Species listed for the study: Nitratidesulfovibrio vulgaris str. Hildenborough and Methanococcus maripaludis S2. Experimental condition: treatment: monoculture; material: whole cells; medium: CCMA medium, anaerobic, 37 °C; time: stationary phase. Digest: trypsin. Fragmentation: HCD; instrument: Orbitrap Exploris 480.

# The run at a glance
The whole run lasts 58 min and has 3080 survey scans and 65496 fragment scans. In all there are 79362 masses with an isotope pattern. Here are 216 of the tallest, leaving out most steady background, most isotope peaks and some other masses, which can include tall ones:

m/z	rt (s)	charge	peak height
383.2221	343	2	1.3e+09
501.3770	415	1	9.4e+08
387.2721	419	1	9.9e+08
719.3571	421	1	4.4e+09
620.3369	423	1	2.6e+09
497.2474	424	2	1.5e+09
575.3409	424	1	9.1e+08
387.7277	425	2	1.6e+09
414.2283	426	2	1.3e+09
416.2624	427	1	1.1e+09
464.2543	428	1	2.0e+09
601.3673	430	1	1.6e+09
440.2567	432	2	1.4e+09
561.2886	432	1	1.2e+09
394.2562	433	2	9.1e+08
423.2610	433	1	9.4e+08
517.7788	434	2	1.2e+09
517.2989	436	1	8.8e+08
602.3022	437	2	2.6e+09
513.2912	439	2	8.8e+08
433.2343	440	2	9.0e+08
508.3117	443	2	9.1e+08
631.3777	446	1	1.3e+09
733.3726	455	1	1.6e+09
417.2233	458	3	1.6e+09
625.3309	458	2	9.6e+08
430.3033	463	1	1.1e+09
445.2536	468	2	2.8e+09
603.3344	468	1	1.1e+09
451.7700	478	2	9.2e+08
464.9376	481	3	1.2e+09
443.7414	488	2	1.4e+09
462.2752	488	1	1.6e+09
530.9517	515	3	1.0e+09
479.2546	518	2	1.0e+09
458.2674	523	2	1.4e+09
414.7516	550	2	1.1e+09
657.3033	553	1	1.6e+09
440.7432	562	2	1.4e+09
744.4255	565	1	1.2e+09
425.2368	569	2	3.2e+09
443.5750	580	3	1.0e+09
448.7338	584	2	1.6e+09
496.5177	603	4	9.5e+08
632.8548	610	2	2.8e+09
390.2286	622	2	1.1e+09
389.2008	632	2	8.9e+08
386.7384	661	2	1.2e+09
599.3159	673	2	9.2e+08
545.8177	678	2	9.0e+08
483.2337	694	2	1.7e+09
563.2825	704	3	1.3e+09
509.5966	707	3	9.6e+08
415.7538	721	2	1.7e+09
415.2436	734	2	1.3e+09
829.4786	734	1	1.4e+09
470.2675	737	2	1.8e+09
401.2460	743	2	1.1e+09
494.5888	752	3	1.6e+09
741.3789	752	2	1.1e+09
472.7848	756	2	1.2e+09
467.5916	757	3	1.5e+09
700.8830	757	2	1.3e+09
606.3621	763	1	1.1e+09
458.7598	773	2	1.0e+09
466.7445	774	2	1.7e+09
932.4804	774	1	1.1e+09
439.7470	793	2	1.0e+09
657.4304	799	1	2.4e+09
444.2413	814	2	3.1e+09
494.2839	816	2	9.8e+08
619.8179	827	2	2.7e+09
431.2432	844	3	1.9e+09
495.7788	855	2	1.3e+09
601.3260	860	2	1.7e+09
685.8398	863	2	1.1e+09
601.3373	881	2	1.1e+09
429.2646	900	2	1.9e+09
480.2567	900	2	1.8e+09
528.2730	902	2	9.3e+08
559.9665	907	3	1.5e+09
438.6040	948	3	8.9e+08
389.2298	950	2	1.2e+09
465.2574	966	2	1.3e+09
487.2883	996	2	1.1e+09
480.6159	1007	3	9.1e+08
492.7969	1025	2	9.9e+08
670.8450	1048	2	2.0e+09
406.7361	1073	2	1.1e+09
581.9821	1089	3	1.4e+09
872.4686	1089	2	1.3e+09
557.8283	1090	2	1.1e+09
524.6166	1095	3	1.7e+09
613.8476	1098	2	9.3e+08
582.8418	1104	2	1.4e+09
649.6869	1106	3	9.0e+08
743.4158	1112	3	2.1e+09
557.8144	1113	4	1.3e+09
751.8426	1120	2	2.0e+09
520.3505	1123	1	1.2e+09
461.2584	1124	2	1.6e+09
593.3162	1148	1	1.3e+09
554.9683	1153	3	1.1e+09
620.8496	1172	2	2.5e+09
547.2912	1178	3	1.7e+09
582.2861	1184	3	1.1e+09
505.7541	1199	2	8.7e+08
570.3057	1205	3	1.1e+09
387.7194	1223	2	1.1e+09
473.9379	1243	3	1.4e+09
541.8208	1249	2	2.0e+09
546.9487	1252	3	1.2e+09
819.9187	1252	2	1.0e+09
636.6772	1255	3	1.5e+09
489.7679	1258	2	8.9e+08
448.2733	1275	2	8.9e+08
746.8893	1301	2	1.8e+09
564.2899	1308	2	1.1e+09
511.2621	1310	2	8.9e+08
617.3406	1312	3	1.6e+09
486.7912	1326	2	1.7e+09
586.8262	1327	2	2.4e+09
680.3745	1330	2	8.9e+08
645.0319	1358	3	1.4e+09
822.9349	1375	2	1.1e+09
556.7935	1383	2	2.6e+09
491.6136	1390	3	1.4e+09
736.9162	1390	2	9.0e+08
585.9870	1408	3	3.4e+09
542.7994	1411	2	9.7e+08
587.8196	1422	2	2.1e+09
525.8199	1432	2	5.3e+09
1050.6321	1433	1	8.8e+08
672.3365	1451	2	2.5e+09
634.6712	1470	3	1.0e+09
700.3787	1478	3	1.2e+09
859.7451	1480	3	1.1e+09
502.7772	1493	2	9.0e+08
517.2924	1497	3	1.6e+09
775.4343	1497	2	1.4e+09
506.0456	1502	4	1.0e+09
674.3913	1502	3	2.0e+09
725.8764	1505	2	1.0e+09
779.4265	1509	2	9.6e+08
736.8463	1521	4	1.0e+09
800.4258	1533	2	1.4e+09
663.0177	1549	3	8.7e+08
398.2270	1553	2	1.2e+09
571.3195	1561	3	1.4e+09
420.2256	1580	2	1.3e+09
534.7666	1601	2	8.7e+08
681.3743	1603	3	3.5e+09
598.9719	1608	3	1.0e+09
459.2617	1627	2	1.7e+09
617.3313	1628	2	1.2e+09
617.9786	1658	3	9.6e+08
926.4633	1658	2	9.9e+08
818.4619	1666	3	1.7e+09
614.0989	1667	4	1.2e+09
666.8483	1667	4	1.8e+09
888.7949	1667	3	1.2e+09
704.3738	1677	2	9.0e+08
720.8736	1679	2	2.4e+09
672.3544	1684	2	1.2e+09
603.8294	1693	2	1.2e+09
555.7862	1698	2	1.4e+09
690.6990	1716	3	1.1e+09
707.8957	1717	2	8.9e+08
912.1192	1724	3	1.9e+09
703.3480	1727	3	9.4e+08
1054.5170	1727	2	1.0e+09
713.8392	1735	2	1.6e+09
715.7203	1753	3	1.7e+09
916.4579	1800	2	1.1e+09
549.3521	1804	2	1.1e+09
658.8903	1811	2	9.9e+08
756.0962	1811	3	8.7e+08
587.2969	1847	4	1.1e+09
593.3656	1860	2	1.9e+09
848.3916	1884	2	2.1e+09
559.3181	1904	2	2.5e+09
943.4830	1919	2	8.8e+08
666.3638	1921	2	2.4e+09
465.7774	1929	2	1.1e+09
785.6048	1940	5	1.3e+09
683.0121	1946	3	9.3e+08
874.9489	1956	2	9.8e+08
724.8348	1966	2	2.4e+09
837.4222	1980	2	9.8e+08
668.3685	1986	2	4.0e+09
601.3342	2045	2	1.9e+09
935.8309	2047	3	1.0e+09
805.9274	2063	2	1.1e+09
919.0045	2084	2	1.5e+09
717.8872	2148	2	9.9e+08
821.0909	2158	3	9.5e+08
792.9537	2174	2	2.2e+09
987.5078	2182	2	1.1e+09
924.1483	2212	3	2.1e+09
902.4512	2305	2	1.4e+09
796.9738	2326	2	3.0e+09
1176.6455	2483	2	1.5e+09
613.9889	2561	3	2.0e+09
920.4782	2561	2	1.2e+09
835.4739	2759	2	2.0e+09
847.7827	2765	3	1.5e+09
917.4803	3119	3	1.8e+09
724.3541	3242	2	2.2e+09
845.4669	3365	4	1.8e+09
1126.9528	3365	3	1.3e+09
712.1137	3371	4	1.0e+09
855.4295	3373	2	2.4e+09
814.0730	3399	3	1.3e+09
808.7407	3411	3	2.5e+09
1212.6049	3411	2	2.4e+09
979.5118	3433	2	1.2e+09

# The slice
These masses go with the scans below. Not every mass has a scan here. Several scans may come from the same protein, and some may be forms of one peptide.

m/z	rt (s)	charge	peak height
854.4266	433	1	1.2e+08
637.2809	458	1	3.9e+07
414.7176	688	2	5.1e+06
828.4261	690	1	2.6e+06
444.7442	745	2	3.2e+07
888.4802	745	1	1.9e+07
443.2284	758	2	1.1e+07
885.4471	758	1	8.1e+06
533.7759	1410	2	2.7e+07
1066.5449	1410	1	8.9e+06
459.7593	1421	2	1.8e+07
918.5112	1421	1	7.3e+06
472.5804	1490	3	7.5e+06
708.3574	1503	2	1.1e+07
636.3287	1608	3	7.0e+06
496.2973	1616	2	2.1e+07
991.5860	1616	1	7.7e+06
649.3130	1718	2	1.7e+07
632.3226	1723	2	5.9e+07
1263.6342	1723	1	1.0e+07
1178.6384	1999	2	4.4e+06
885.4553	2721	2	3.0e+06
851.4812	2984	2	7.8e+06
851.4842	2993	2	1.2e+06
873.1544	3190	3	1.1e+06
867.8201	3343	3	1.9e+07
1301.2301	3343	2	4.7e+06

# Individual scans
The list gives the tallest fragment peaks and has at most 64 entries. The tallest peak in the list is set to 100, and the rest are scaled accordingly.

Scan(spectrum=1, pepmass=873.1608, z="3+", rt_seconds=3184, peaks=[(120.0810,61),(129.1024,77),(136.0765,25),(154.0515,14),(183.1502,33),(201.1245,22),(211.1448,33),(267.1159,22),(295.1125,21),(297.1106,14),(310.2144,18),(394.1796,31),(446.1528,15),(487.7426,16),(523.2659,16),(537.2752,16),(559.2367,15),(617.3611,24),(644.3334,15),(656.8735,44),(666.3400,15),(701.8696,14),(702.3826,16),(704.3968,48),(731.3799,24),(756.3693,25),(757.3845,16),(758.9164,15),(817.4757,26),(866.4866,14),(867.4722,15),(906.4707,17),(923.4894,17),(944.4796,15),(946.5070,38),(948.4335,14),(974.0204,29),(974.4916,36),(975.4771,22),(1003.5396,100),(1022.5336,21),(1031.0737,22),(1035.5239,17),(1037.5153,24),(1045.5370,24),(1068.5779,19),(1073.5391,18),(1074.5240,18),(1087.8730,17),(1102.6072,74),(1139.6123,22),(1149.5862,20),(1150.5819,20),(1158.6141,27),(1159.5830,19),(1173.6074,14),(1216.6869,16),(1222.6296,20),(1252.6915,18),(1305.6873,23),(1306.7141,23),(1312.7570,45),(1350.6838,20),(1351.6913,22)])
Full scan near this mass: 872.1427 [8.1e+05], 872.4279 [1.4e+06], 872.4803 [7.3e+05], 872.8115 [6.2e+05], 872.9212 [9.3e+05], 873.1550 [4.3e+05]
Peptide call: SM[Oxidation]GLNVIGKEIFPIVGELSSEIIR
Certainty: probable
Close rivals: -
From: Indolepyruvate oxidoreductase subunit IorA (iorA2, Q6LZB6)
Labelled peaks:
- 120.0810: F immonium
- 310.2144: int PIV
- 523.2659: b10++
- 617.3611: y5
- 644.3334: b12-H2O++
- 656.8735: y12++
- 701.8696: b13++
- 704.3968: y6
- 731.3799: b7
- 817.4757: y7
- 867.4722: p-NH3+++
- 946.5070: y8
- 1003.5396: y9
- 1045.5370: b10
- 1102.6072: y10
- 1158.6141: b11
- 1305.6873: b12
- 1312.7570: y12
Further peaks fit a co-eluting peptide: SDENLLTTLDTYLASGIHIGTQQK (3+, m/z 873.45): b4 446.1528, b5 559.2367, y10 1068.5779, y11 1139.6123, y12 1252.6915

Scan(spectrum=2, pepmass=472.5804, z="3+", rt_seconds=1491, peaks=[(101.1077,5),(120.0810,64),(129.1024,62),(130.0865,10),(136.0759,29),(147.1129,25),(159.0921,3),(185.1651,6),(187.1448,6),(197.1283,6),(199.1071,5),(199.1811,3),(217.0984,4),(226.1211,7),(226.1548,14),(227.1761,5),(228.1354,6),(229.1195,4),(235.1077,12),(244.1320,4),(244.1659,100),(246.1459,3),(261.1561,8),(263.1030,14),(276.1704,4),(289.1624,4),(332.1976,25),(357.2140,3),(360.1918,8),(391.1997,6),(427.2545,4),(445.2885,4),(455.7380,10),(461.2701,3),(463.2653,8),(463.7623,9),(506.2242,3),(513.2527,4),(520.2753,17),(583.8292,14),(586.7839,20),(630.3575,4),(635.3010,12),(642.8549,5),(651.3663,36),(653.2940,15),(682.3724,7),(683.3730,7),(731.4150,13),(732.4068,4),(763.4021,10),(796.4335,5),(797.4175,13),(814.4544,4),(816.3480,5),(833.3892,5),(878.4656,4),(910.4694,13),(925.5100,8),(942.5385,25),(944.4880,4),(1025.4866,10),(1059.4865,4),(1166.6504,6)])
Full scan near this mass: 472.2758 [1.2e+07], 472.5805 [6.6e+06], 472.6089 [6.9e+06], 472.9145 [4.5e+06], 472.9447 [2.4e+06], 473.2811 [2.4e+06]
Peptide call: FDFKDYKIDPK
Certainty: secure
Close rivals: -
From: Indolepyruvate oxidoreductase subunit IorA (iorA2, Q6LZB6)
Labelled peaks:
- 101.1077: K immonium
- 120.0810: F immonium
- 129.1024: y1-H2O
- 130.0865: y1-NH3
- 136.0759: Y immonium
- 147.1129: y1
- 226.1548: y2-H2O
- 229.1195: int ID
- 235.1077: a2
- 244.1659: y2
- 263.1030: b2
- 276.1704: int FK
- 357.2140: int KID
- 391.1997: int DFK
- 506.2242: int DFKD
- 520.2753: int DYKI
- 586.7839: b9++
- 653.2940: b5
- 878.4656: y7

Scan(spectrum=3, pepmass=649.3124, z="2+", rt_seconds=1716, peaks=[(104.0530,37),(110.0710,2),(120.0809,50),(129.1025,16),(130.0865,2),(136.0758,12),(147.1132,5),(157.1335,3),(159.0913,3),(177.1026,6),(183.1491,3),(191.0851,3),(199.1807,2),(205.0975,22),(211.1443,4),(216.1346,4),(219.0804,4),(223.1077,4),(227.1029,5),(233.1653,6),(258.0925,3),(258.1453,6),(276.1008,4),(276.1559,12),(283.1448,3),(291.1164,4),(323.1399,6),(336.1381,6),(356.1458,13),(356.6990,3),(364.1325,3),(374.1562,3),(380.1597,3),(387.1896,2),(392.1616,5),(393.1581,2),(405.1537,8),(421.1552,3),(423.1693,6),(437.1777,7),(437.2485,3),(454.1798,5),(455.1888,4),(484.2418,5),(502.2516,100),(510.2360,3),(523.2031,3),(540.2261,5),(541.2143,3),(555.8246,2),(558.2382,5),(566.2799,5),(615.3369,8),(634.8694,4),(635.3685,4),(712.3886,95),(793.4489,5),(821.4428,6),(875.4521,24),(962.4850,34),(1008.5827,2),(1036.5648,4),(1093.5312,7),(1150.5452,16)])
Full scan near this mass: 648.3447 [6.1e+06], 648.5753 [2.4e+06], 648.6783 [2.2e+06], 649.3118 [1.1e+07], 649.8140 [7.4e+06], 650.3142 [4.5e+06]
Peptide call: FGMSYPLPEEK
Certainty: secure
Close rivals: -
From: Indolepyruvate oxidoreductase subunit IorA (iorA2, Q6LZB6)
Labelled peaks:
- 104.0530: M immonium
- 120.0809: F immonium
- 129.1025: y1-H2O
- 130.0865: y1-NH3
- 136.0758: Y immonium
- 147.1132: y1
- 177.1026: a2
- 183.1491: int PL-CO
- 191.0851: int MS-CO
- 205.0975: b2
- 211.1443: int PL
- 219.0804: int MS
- 227.1029: int PE
- 258.0925: int GMS-H2O
- 258.1453: y2-H2O
- 276.1008: int GMS
- 276.1559: y2
- 336.1381: b3
- 356.1458: int PEE
- 356.6990: y6++
- 387.1896: y3-H2O
- 423.1693: b4
- 484.2418: y4-H2O
- 502.2516: y4
- 566.2799: int PLPEE
- 615.3369: y5
- 712.3886: y6
- 875.4521: y7
- 962.4850: y8
- 1093.5312: y9
- 1150.5452: y10

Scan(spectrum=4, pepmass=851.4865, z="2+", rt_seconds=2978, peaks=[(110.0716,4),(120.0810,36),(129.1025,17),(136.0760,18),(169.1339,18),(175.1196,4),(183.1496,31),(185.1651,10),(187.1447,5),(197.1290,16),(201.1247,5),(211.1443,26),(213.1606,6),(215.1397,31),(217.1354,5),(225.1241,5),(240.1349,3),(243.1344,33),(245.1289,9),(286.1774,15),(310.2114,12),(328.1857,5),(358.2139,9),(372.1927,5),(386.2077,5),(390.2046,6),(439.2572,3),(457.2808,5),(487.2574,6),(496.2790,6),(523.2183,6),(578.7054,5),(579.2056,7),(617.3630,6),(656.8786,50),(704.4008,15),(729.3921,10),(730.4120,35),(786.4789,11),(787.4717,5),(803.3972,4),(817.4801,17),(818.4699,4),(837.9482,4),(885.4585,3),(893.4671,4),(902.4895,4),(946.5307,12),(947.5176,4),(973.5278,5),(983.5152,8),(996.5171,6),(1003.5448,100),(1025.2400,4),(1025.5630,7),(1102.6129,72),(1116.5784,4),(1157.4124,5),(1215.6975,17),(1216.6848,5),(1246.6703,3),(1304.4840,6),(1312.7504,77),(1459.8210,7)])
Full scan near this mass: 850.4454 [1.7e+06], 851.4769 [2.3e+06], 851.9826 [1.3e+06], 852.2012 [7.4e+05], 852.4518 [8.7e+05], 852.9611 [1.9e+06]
Against scan 1, this peptide measures about 915.50 Da lighter. The peaks in common include scan 1's y5, y6, y7, y9, y10, y12 and y12++.
Peptide call: EIFPIVGELSSEIIR
Certainty: probable
Close rivals: -
From: Indolepyruvate oxidoreductase subunit IorA (iorA2, Q6LZB6)
Labelled peaks:
- 120.0810: F immonium
- 175.1196: y1
- 183.1496: int PI-CO
- 185.1651: int IV-CO
- 201.1247: int LS
- 211.1443: int PI
- 213.1606: int IV
- 215.1397: a2
- 217.1354: int FP-CO
- 225.1241: b2-H2O
- 243.1344: b2
- 245.1289: int FP
- 310.2114: int PIV
- 358.2139: int IFP
- 372.1927: b3-H2O
- 390.2046: b3
- 457.2808: int FPIV
- 487.2574: b4
- 496.2790: int PIVGE
- 617.3630: y5
- 656.8786: y12++
- 704.4008: y6
- 730.4120: y13++
- 817.4801: y7
- 946.5307: y8
- 1003.5448: y9
- 1102.6129: y10
- 1215.6975: y11
- 1312.7504: y12
- 1459.8210: y13

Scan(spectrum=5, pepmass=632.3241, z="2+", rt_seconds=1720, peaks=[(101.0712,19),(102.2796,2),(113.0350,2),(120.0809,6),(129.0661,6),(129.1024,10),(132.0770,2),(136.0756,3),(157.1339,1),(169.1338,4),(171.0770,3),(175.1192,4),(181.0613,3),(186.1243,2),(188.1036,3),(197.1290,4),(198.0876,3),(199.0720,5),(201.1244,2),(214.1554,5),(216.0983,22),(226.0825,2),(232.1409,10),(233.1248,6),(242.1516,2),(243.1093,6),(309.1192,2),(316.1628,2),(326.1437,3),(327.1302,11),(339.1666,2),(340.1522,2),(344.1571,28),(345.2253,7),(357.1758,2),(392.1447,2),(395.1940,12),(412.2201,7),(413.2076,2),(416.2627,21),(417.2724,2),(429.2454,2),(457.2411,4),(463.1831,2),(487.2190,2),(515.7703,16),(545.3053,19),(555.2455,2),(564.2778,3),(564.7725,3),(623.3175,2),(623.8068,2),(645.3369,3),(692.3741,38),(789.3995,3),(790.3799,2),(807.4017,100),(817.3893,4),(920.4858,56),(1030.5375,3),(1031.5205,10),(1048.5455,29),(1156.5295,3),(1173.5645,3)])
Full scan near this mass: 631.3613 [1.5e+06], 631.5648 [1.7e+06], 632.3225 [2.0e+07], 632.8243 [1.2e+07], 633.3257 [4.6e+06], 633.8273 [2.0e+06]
Peptide call: TNQIDFEALGR
Certainty: secure
Close rivals: -
From: Indolepyruvate oxidoreductase subunit IorA (iorA2, Q6LZB6)
Labelled peaks:
- 101.0712: Q immonium
- 120.0809: F immonium
- 175.1192: y1
- 188.1036: a2
- 198.0876: b2-H2O
- 199.0720: b2-NH3
- 214.1554: int QI-CO
- 216.0983: b2
- 232.1409: y2
- 242.1516: int QI
- 243.1093: int NQ
- 316.1628: a3
- 326.1437: b3-H2O
- 327.1302: b3-NH3
- 344.1571: b3
- 345.2253: y3
- 357.1758: int QID
- 392.1447: int DFE
- 416.2627: y4
- 429.2454: a4
- 457.2411: b4
- 463.1831: int DFEA
- 515.7703: y9-H2O++
- 545.3053: y5
- 555.2455: b5-NH3
- 623.3175: p-H2O++
- 623.8068: p-NH3++
- 692.3741: y6
- 790.3799: y7-NH3
- 807.4017: y7
- 920.4858: y8
- 1030.5375: y9-H2O
- 1031.5205: y9-NH3
- 1048.5455: y9

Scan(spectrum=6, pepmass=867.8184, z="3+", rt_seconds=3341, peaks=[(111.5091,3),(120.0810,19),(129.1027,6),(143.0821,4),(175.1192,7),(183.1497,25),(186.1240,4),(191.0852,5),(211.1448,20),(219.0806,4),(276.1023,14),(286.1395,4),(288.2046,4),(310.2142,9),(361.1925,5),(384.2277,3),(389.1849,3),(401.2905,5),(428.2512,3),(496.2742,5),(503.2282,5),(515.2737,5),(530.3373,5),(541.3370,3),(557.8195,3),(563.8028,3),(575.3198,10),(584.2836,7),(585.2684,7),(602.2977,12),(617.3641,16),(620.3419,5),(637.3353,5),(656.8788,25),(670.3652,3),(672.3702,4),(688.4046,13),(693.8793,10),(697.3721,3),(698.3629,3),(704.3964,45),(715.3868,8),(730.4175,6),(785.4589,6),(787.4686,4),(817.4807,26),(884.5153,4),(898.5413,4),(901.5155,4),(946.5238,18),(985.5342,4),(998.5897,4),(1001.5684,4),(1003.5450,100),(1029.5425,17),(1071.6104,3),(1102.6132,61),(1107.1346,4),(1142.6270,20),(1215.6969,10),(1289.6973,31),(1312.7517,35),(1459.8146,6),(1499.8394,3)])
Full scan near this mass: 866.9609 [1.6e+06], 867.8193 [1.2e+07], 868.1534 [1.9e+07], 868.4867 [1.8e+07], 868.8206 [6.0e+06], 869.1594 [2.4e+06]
Against scan 1, the neutral mass is about 16.03 Da lighter. The peaks in common include scan 1's y5, y6, y7, y8, y9, y10, y12 and y12++.
Peptide call: SMGLNVIGKEIFPIVGELSSEIIR
Certainty: secure
Close rivals: -
From: Indolepyruvate oxidoreductase subunit IorA (iorA2, Q6LZB6)
Labelled peaks:
- 120.0810: F immonium
- 175.1192: y1
- 183.1497: int PI-CO
- 186.1240: int GK
- 191.0852: a2
- 211.1448: int PI
- 219.0806: b2
- 276.1023: b3
- 286.1395: int VGE
- 288.2046: y2
- 310.2142: int PIV
- 361.1925: a4
- 384.2277: int GLNV
- 389.1849: b4
- 401.2905: y3
- 428.2512: int IGKE
- 503.2282: b5
- 515.2737: b10++
- 584.2836: b6-H2O
- 585.2684: b6-NH3
- 602.2977: b6
- 617.3641: y5
- 656.8788: y12++
- 693.8793: b13++
- 697.3721: b7-H2O
- 698.3629: b7-NH3
- 704.3964: y6
- 715.3868: b7
- 730.4175: y13++
- 817.4807: y7
- 946.5238: y8
- 985.5342: y9-H2O
- 1003.5450: y9
- 1029.5425: b10
- 1102.6132: y10
- 1107.1346: y20++
- 1142.6270: b11
- 1215.6969: y11
- 1289.6973: b12
- 1312.7517: y12
- 1459.8146: y13
- 1499.8394: b14

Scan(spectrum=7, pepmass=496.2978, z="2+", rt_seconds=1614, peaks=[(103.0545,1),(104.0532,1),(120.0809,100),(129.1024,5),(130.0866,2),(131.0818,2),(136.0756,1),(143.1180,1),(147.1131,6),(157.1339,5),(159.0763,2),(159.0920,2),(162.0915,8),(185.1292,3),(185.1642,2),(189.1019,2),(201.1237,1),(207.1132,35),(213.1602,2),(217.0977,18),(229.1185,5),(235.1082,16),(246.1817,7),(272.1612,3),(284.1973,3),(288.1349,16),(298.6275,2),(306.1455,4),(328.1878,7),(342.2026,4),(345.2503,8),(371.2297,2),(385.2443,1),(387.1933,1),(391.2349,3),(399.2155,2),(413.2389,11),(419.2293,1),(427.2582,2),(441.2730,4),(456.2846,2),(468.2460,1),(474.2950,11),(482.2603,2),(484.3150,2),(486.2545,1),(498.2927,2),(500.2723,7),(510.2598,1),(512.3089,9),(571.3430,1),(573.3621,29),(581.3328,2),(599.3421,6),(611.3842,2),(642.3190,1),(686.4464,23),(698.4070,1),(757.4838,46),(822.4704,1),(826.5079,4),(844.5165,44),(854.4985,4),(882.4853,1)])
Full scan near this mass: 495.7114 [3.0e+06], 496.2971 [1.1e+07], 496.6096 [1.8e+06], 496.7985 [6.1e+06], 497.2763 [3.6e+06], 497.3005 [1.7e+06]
Peptide call: FSAIVEVVK
Certainty: secure
Close rivals: -
From: Indolepyruvate oxidoreductase subunit IorA (iorA2, Q6LZB6)
Labelled peaks:
- 120.0809: F immonium
- 129.1024: y1-H2O
- 130.0866: y1-NH3
- 131.0818: int SA-CO
- 147.1131: y1
- 157.1339: int AI-CO
- 159.0763: int SA
- 185.1292: int AI
- 185.1642: int IV-CO
- 201.1237: int VE-CO
- 207.1132: a2
- 213.1602: int IV
- 217.0977: b2-H2O
- 229.1185: int VE
- 235.1082: b2
- 246.1817: y2
- 272.1612: int SAI
- 284.1973: int AIV
- 288.1349: b3-H2O
- 306.1455: b3
- 328.1878: int VEV
- 342.2026: int IVE
- 345.2503: y3
- 371.2297: int SAIV
- 391.2349: a4
- 413.2389: int AIVE
- 419.2293: b4
- 427.2582: int VEVV
- 441.2730: int IVEV
- 456.2846: y4-H2O
- 474.2950: y4
- 573.3621: y5
- 686.4464: y6
- 757.4838: y7
- 826.5079: y8-H2O
- 844.5165: y8

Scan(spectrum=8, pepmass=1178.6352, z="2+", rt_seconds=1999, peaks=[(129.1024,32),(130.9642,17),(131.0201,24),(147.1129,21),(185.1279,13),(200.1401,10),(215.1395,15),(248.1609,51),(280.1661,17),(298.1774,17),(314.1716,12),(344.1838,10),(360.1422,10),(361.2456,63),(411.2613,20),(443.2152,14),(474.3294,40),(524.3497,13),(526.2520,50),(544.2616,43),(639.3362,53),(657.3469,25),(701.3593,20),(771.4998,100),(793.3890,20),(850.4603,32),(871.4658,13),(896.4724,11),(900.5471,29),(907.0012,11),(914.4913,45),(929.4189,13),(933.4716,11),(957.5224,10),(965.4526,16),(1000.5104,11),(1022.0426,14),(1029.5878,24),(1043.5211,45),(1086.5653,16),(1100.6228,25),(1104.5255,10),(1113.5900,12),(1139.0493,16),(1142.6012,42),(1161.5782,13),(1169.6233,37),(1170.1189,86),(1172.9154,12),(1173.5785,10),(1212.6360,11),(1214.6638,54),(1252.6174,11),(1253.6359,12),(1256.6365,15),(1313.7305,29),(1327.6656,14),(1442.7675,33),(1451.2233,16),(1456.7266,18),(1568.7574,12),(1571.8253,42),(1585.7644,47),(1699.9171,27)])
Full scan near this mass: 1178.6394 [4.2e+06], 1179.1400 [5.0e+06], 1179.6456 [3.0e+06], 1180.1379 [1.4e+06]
Peptide call: ALEETIKEEVNAEEPSLIITK
Certainty: secure
Close rivals: -
From: Indolepyruvate oxidoreductase subunit IorA (iorA2, Q6LZB6)
Labelled peaks:
- 129.1024: y1-H2O
- 147.1129: y1
- 185.1279: b2
- 215.1395: int TI
- 248.1609: y2
- 280.1661: int PSL-H2O
- 298.1774: int PSL
- 314.1716: b3
- 344.1838: int ETI
- 360.1422: int EET
- 361.2456: y3
- 411.2613: int PSLI
- 443.2152: b4
- 474.3294: y4
- 526.2520: b5-H2O
- 544.2616: b5
- 639.3362: b6-H2O
- 657.3469: b6
- 771.4998: y7
- 793.3890: b14++
- 850.4603: y15++
- 896.4724: b8-H2O
- 900.5471: y8
- 907.0012: y16++
- 914.4913: b8
- 957.5224: y17++
- 1022.0426: y18++
- 1029.5878: y9
- 1043.5211: b9
- 1086.5653: y19++
- 1100.6228: y10
- 1142.6012: b10
- 1169.6233: p-H2O++
- 1170.1189: p-NH3++
- 1214.6638: y11
- 1256.6365: b11
- 1313.7305: y12
- 1327.6656: b12
- 1442.7675: y13
- 1456.7266: b13
- 1571.8253: y14
- 1585.7644: b14
- 1699.9171: y15

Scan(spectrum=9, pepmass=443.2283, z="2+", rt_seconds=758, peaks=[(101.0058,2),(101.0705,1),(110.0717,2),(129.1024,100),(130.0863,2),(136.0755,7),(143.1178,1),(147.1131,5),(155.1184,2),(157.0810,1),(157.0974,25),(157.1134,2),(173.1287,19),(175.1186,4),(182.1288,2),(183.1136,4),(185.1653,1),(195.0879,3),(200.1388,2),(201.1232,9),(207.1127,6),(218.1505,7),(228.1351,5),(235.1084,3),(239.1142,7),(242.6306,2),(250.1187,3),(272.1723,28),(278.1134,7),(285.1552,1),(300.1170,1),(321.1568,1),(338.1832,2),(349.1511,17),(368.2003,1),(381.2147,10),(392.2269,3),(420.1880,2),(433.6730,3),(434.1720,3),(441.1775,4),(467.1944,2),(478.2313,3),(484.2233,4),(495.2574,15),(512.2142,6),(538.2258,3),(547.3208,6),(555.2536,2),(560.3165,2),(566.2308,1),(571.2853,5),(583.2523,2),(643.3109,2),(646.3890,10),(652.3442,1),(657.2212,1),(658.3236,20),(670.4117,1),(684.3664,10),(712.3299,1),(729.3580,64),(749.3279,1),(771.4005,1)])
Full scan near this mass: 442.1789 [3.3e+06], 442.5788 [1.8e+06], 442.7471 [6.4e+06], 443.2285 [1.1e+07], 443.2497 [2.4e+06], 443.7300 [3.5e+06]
Peptide call: GVAYNYAK
Certainty: secure
Close rivals: -
From: Indolepyruvate oxidoreductase subunit IorA (iorA2, Q6LZB6)
Labelled peaks:
- 129.1024: a2
- 130.0863: y1-NH3
- 136.0755: Y immonium
- 147.1131: y1
- 157.0974: b2
- 200.1388: a3
- 201.1232: y2-NH3
- 207.1127: int AY-CO
- 218.1505: y2
- 228.1351: b3
- 235.1084: int AY
- 250.1187: int YN-CO
- 278.1134: int YN
- 349.1511: int AYN
- 381.2147: y3
- 441.1775: int YNY
- 478.2313: y4-NH3
- 495.2574: y4
- 512.2142: int AYNY
- 658.3236: y5
- 712.3299: y6-NH3
- 729.3580: y6

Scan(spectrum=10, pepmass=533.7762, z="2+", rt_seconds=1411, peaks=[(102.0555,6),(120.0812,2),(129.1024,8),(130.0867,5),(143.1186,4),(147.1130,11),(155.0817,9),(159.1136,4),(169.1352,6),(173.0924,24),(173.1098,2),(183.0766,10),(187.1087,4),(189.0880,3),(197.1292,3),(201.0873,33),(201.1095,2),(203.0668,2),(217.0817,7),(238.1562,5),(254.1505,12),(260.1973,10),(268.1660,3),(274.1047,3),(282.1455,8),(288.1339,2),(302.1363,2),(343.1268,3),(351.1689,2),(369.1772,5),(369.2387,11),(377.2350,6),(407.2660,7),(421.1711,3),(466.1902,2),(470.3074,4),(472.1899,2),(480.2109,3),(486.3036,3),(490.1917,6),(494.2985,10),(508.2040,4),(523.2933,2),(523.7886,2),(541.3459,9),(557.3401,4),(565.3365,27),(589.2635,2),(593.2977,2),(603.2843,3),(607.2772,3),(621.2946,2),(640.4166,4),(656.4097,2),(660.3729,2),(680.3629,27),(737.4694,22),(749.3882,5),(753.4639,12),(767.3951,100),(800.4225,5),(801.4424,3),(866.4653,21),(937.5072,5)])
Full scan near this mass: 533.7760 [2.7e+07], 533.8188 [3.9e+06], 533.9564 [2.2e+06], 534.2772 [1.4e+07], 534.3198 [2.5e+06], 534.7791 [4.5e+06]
Peptide call: EAVSDASFLK
Certainty: secure
Close rivals: -
From: Indolepyruvate oxidoreductase subunit IorA (iorA2, Q6LZB6)
Labelled peaks:
- 102.0555: a1
- 120.0812: F immonium
- 129.1024: y1-H2O
- 130.0867: y1-NH3
- 147.1130: y1
- 159.1136: int VS-CO
- 173.0924: a2
- 183.0766: b2-H2O
- 187.1087: int VS
- 201.0873: b2
- 203.0668: int SD
- 260.1973: y2
- 274.1047: int SDA
- 282.1455: b3-H2O
- 302.1363: int VSD
- 369.1772: b4-H2O
- 407.2660: y3
- 421.1711: int DASF
- 494.2985: y4
- 565.3365: y5
- 680.3629: y6
- 749.3882: y7-H2O
- 767.3951: y7
- 866.4653: y8
- 937.5072: y9

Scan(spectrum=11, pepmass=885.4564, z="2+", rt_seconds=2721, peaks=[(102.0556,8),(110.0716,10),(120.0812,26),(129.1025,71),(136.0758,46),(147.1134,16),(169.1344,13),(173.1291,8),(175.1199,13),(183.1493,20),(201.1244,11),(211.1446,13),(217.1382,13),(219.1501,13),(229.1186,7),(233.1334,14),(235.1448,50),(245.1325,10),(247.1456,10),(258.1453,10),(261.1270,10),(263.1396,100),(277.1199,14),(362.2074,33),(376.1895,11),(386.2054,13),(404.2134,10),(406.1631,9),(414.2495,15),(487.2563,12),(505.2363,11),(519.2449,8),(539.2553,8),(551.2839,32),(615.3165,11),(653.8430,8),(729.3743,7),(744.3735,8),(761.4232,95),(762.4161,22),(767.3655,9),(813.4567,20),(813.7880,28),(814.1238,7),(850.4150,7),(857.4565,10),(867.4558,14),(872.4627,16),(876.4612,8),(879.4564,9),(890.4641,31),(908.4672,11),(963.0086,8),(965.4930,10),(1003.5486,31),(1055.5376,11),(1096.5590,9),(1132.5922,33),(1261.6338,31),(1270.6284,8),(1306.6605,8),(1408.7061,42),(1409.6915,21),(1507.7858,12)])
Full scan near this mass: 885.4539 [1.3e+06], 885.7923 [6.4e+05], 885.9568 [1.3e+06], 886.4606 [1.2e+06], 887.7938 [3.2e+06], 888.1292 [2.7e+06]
Peptide call: VYVFEELEPIFEQK
Certainty: secure
Close rivals: -
From: Indolepyruvate oxidoreductase subunit IorA (iorA2, Q6LZB6)
Labelled peaks:
- 102.0556: E immonium
- 120.0812: F immonium
- 129.1025: y1-H2O
- 136.0758: Y immonium
- 147.1134: y1
- 183.1493: int PI-CO
- 211.1446: int PI
- 219.1501: int VF-CO
- 235.1448: a2
- 245.1325: b2-H2O
- 247.1456: int VF
- 258.1453: y2-NH3
- 263.1396: b2
- 277.1199: int FE
- 362.2074: b3
- 376.1895: int VFE
- 386.2054: y3-H2O
- 404.2134: y3
- 406.1631: int FEE
- 487.2563: int EPIF
- 519.2449: int FEEL
- 539.2553: int YVFE
- 551.2839: y4
- 615.3165: int PIFEQ
- 761.4232: y6
- 767.3655: b6
- 890.4641: y7
- 1003.5486: y8
- 1132.5922: y9
- 1261.6338: y10
- 1408.7061: y11

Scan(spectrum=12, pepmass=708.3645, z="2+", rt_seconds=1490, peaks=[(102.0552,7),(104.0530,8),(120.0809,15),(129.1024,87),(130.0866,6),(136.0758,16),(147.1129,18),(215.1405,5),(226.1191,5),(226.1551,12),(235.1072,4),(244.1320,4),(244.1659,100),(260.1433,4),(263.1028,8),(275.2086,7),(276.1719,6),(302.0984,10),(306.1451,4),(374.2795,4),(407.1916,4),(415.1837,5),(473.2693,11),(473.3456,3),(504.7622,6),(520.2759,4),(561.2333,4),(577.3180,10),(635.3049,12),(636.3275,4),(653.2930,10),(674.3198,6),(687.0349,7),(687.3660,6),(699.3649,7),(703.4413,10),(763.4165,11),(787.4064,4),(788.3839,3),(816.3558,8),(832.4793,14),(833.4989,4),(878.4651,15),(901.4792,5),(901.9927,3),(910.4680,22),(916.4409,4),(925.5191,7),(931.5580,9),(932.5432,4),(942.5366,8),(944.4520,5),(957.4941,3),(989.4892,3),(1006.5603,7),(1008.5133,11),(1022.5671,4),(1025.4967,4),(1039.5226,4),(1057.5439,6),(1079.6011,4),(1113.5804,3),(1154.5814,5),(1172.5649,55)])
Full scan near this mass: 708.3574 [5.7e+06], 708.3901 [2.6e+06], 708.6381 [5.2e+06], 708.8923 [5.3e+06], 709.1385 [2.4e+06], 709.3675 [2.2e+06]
The same neutral mass as scan 2, at another charge and at about the same time. Recurring here: that scan's b2, b5, y1, y2 and y7.
Peptide call: FDFKDYKIDPK
Certainty: secure
Close rivals: -
From: Indolepyruvate oxidoreductase subunit IorA (iorA2, Q6LZB6)
Labelled peaks:
- 120.0809: F immonium
- 129.1024: y1-H2O
- 130.0866: y1-NH3
- 136.0758: Y immonium
- 147.1129: y1
- 226.1551: y2-H2O
- 235.1072: a2
- 244.1659: y2
- 263.1028: b2
- 276.1719: int FK
- 407.1916: int KDY
- 520.2759: int DYKI
- 577.3180: y9++
- 635.3049: b10++
- 653.2930: b5
- 699.3649: p-H2O++
- 816.3558: b6
- 878.4651: y7
- 944.4520: b7
- 1006.5603: y8
- 1039.5226: b8-H2O
- 1057.5439: b8
- 1172.5649: b9

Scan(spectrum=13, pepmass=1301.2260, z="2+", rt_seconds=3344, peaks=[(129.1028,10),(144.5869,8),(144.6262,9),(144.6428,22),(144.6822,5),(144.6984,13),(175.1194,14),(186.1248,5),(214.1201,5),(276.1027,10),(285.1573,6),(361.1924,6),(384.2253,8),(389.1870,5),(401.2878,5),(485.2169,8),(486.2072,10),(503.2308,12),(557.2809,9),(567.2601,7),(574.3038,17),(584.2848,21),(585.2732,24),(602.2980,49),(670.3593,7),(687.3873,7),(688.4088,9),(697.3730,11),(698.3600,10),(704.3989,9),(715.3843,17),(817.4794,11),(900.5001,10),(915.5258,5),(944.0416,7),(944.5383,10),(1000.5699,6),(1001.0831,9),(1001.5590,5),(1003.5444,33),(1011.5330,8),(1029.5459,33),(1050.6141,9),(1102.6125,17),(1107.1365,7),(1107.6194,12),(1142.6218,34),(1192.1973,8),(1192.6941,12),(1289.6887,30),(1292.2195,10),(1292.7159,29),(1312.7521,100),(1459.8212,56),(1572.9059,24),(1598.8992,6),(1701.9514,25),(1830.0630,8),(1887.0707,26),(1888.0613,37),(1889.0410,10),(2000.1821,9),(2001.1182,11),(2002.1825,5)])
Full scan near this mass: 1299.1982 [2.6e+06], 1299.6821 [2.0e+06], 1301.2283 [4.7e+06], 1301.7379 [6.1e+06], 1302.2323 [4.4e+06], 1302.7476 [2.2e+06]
Same neutral mass as scan 6, in a different charge state and at about the same time. Recurring here: that scan's y3, y6, y7, y9, y10, y12, y13 and y20++.
Peptide call: SMGLNVIGKEIFPIVGELSSEIIR
Certainty: secure
Close rivals: -
From: Indolepyruvate oxidoreductase subunit IorA (iorA2, Q6LZB6)
Labelled peaks:
- 175.1194: y1
- 186.1248: int GK
- 214.1201: int NV
- 276.1027: b3
- 285.1573: int GLN
- 361.1924: a4
- 384.2253: int GLNV
- 389.1870: b4
- 401.2878: y3
- 485.2169: b5-H2O
- 486.2072: b5-NH3
- 503.2308: b5
- 574.3038: a6
- 584.2848: b6-H2O
- 585.2732: b6-NH3
- 602.2980: b6
- 687.3873: a7
- 697.3730: b7-H2O
- 698.3600: b7-NH3
- 704.3989: y6
- 715.3843: b7
- 817.4794: y7
- 900.5001: b9
- 915.5258: y16++
- 944.0416: y17++
- 944.5383: y17++ 13C
- 1000.5699: y18++
- 1003.5444: y9
- 1011.5330: b10-H2O
- 1029.5459: b10
- 1102.6125: y10
- 1107.1365: y20++
- 1142.6218: b11
- 1192.1973: y22++
- 1192.6941: y22++ 13C
- 1289.6887: b12
- 1292.2195: p-H2O++
- 1292.7159: p-NH3++
- 1312.7521: y12
- 1459.8212: y13
- 1572.9059: y14
- 1598.8992: b15
- 1701.9514: y15
- 1830.0630: y16
- 1887.0707: y17
- 1888.0613: y17 13C

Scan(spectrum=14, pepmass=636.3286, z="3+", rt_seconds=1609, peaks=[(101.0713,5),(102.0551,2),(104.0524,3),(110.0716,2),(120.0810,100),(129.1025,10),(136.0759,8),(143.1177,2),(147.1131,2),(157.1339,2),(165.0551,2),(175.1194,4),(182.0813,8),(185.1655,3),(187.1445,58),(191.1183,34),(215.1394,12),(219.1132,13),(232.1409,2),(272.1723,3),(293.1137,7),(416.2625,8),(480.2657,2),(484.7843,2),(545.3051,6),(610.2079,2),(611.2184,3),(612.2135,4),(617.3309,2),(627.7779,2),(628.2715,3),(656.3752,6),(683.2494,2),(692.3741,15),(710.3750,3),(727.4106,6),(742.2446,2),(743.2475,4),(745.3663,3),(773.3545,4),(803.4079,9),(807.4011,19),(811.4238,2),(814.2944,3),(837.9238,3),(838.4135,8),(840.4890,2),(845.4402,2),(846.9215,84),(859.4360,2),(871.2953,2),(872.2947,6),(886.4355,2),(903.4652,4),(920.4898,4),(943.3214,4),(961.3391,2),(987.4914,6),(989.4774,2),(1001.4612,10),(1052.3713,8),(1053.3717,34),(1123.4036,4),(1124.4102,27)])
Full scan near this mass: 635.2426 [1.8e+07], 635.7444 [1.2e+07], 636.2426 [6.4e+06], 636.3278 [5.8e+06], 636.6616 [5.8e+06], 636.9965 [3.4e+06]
Compared with scan 5, this peptide measures about 643.33 Da heavier. Recurring here: that scan's y1, y2, y4, y5, y6, y7 and y8. Moved by the same mass: that scan's b2 to 859.4360 (b8 here), b3 to 987.4914 (b9 here).
Peptide call: TLSGERTNQIDFEALGR
Certainty: secure
Close rivals: -
From: Indolepyruvate oxidoreductase subunit IorA (iorA2, Q6LZB6)
Labelled peaks:
- 101.0713: Q immonium
- 102.0551: E immonium
- 120.0810: F immonium
- 175.1194: y1
- 187.1445: a2
- 215.1394: b2
- 232.1409: y2
- 416.2625: y4
- 545.3051: y5
- 692.3741: y6
- 710.3750: y12++
- 803.4079: y14++
- 807.4011: y7
- 837.9238: y15-H2O++
- 838.4135: b15++
- 846.9215: y15++
- 859.4360: b8
- 903.4652: y16++
- 920.4898: y8
- 987.4914: b9

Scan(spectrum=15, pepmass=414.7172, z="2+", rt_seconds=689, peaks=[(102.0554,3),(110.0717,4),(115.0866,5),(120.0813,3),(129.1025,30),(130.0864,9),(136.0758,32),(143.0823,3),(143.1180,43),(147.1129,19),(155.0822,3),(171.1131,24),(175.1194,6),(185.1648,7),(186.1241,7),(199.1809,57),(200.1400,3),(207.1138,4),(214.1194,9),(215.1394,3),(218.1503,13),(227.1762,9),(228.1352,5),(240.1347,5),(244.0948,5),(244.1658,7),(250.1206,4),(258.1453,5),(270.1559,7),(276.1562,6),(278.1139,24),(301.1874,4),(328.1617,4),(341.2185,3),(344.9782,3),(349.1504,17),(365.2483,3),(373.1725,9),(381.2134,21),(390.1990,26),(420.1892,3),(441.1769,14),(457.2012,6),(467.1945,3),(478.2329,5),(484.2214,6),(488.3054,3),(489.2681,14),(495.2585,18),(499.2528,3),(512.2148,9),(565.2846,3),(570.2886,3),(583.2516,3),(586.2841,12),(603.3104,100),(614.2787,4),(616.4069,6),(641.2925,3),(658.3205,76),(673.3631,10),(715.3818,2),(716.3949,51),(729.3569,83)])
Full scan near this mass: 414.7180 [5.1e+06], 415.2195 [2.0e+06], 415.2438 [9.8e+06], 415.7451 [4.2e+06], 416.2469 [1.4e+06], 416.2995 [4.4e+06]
Against scan 9, this peptide measures about 57.02 Da lighter. The peaks in common include scan 9's y1, y2, y3, y4, y5 and y6. Moved by the same mass: scan 9's b3 to 171.1131 (b2 here).
Peptide call: VAYNYAK
Certainty: secure
Close rivals: -
From: Indolepyruvate oxidoreductase subunit IorA (iorA2, Q6LZB6)
Labelled peaks:
- 129.1025: y1-H2O
- 130.0864: y1-NH3
- 136.0758: Y immonium
- 143.1180: a2
- 147.1129: y1
- 171.1131: b2
- 200.1400: y2-H2O
- 218.1503: y2
- 349.1504: int AYN
- 381.2134: y3
- 441.1769: int YNY
- 478.2329: y4-NH3
- 495.2585: y4
- 512.2148: int AYNY
- 641.2925: y5-NH3
- 658.3205: y5
- 729.3569: y6

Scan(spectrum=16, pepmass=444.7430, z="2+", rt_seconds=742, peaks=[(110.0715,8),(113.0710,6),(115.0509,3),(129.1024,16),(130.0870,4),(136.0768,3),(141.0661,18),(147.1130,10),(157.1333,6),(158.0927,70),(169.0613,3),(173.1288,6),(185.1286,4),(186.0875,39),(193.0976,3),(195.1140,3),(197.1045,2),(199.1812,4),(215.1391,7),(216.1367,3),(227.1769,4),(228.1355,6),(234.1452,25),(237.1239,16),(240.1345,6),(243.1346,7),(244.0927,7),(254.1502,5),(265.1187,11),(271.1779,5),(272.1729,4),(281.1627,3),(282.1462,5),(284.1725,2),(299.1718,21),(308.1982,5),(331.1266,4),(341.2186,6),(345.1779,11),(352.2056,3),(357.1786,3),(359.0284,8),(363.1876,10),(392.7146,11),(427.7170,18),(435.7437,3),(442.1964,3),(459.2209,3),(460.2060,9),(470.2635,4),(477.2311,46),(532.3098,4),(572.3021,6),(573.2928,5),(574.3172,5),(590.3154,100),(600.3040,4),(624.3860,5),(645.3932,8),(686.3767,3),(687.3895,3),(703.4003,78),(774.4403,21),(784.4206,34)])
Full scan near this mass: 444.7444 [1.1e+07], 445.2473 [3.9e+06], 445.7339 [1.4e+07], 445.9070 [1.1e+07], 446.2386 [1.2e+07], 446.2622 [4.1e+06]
Peptide call: NALLNESK
Certainty: secure
Close rivals: -
From: Indolepyruvate oxidoreductase subunit IorA (iorA2, Q6LZB6)
Labelled peaks:
- 129.1024: y1-H2O
- 130.0870: y1-NH3
- 147.1130: y1
- 157.1333: int AL-CO
- 158.0927: a2
- 169.0613: b2-NH3
- 185.1286: int AL
- 186.0875: b2
- 199.1812: int LL-CO
- 216.1367: y2-H2O
- 227.1769: int LL
- 228.1355: int LN
- 234.1452: y2
- 244.0927: int NE
- 271.1779: a3
- 281.1627: b3-H2O
- 282.1462: b3-NH3
- 299.1718: b3
- 331.1266: int NES
- 341.2186: int LLN
- 345.1779: y3-H2O
- 352.2056: y6++
- 357.1786: int LNE
- 363.1876: y3
- 459.2209: y4-H2O
- 460.2060: y4-NH3
- 470.2635: int LLNE
- 477.2311: y4
- 572.3021: y5-H2O
- 573.2928: y5-NH3
- 590.3154: y5
- 686.3767: y6-NH3
- 703.4003: y6
- 774.4403: y7

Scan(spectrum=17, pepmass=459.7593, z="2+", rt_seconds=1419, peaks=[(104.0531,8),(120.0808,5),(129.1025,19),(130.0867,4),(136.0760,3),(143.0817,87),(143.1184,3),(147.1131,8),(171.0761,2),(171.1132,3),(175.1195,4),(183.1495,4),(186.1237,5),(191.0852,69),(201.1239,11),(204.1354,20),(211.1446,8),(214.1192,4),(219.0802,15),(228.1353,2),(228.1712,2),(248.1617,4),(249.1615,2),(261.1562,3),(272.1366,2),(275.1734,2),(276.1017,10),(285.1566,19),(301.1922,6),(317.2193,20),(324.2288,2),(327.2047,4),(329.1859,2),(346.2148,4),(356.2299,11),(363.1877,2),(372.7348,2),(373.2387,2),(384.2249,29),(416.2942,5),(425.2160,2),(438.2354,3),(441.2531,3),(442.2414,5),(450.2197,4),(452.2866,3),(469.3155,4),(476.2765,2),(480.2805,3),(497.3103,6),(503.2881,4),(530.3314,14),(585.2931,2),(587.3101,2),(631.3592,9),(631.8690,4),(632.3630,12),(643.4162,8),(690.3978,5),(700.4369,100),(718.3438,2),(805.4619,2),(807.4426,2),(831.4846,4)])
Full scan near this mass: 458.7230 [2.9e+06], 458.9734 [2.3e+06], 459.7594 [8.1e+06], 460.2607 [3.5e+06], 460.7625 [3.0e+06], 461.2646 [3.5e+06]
Peptide call: SMGLNVIGK
Certainty: secure
Close rivals: -
From: Indolepyruvate oxidoreductase subunit IorA (iorA2, Q6LZB6)
Labelled peaks:
- 104.0531: M immonium
- 129.1025: y1-H2O
- 130.0867: y1-NH3
- 143.1184: int GL-CO
- 147.1131: y1
- 171.1132: int GL
- 186.1237: y2-H2O
- 191.0852: a2
- 204.1354: y2
- 214.1192: int NV
- 219.0802: b2
- 228.1353: int LN
- 276.1017: b3
- 285.1566: int GLN
- 317.2193: y3
- 327.2047: int LNV
- 384.2249: int GLNV
- 530.3314: y5
- 643.4162: y6
- 700.4369: y7
- 831.4846: y8

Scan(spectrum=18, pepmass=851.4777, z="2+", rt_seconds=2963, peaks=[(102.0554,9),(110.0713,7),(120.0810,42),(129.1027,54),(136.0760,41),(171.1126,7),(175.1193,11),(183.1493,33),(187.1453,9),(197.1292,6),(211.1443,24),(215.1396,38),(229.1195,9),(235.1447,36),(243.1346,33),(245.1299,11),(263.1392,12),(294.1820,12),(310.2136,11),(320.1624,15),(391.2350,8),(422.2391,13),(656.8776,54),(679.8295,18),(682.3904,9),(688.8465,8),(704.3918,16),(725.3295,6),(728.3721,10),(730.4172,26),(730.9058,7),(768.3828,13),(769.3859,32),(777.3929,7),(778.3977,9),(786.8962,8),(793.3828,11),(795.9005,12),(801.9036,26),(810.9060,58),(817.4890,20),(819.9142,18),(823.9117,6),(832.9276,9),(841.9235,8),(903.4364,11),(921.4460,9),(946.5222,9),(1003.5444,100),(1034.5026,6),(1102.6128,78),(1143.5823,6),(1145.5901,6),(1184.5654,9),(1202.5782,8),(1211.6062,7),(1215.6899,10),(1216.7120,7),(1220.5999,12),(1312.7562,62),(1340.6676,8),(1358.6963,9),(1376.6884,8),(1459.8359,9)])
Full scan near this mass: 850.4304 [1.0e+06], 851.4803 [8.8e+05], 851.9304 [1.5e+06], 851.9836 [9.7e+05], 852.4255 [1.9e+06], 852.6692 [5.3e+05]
Same precursor as scan 4 and at about the same time. Recurring here: scan 4's y8, y9, y10, y11, y12, y12++, y13 and y13++.
Peptide call: EIFPIVGELSSEIIR
Certainty: secure
Close rivals: -
From: Indolepyruvate oxidoreductase subunit IorA (iorA2, Q6LZB6)
Labelled peaks:
- 102.0554: a1
- 120.0810: F immonium
- 175.1193: y1
- 183.1493: int PI-CO
- 211.1443: int PI
- 215.1396: a2
- 243.1346: b2
- 245.1299: int FP
- 310.2136: int PIV
- 656.8776: y12++
- 704.3918: y6
- 730.4172: y13++
- 817.4890: y7
- 946.5222: y8
- 1003.5444: y9
- 1102.6128: y10
- 1215.6899: y11
- 1312.7562: y12
- 1459.8359: y13

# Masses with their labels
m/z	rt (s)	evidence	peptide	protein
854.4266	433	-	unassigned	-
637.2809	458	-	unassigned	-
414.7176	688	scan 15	VAYNYAK	iorA2
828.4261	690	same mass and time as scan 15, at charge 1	VAYNYAK	iorA2
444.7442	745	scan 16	NALLNESK	iorA2
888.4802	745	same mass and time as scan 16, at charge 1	NALLNESK	iorA2
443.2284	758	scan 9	GVAYNYAK	iorA2
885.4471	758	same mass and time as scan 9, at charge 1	GVAYNYAK	iorA2
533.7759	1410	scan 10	EAVSDASFLK	iorA2
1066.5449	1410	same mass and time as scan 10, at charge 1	EAVSDASFLK	iorA2
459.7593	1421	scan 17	SMGLNVIGK	iorA2
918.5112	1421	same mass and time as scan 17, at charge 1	SMGLNVIGK	iorA2
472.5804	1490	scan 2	FDFKDYKIDPK	iorA2
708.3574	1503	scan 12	FDFKDYKIDPK	iorA2
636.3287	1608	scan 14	TLSGERTNQIDFEALGR	iorA2
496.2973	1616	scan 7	FSAIVEVVK	iorA2
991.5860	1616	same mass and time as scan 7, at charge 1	FSAIVEVVK	iorA2
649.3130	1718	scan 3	FGMSYPLPEEK	iorA2
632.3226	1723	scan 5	TNQIDFEALGR	iorA2
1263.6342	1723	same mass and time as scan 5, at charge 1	TNQIDFEALGR	iorA2
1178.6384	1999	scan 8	ALEETIKEEVNAEEPSLIITK	iorA2
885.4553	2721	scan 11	VYVFEELEPIFEQK	iorA2
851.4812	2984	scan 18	EIFPIVGELSSEIIR	iorA2
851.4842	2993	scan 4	EIFPIVGELSSEIIR	iorA2
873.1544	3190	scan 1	SM[Oxidation]GLNVIGKEIFPIVGELSSEIIR	iorA2
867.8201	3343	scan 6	SMGLNVIGKEIFPIVGELSSEIIR	iorA2
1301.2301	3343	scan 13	SMGLNVIGKEIFPIVGELSSEIIR	iorA2

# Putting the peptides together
- Scans 1, 2, 3, 4, 5, 6, 7, 8, 9, 10, 11, 12, 13, 14, 15, 16, 17 and 18: 14 peptides of Indolepyruvate oxidoreductase subunit IorA (iorA2, Q6LZB6). These scans cover residues 235-263, 274-287, 290-321, 454-470, 487-507, 518-528 and 570-578 of its 578 residues.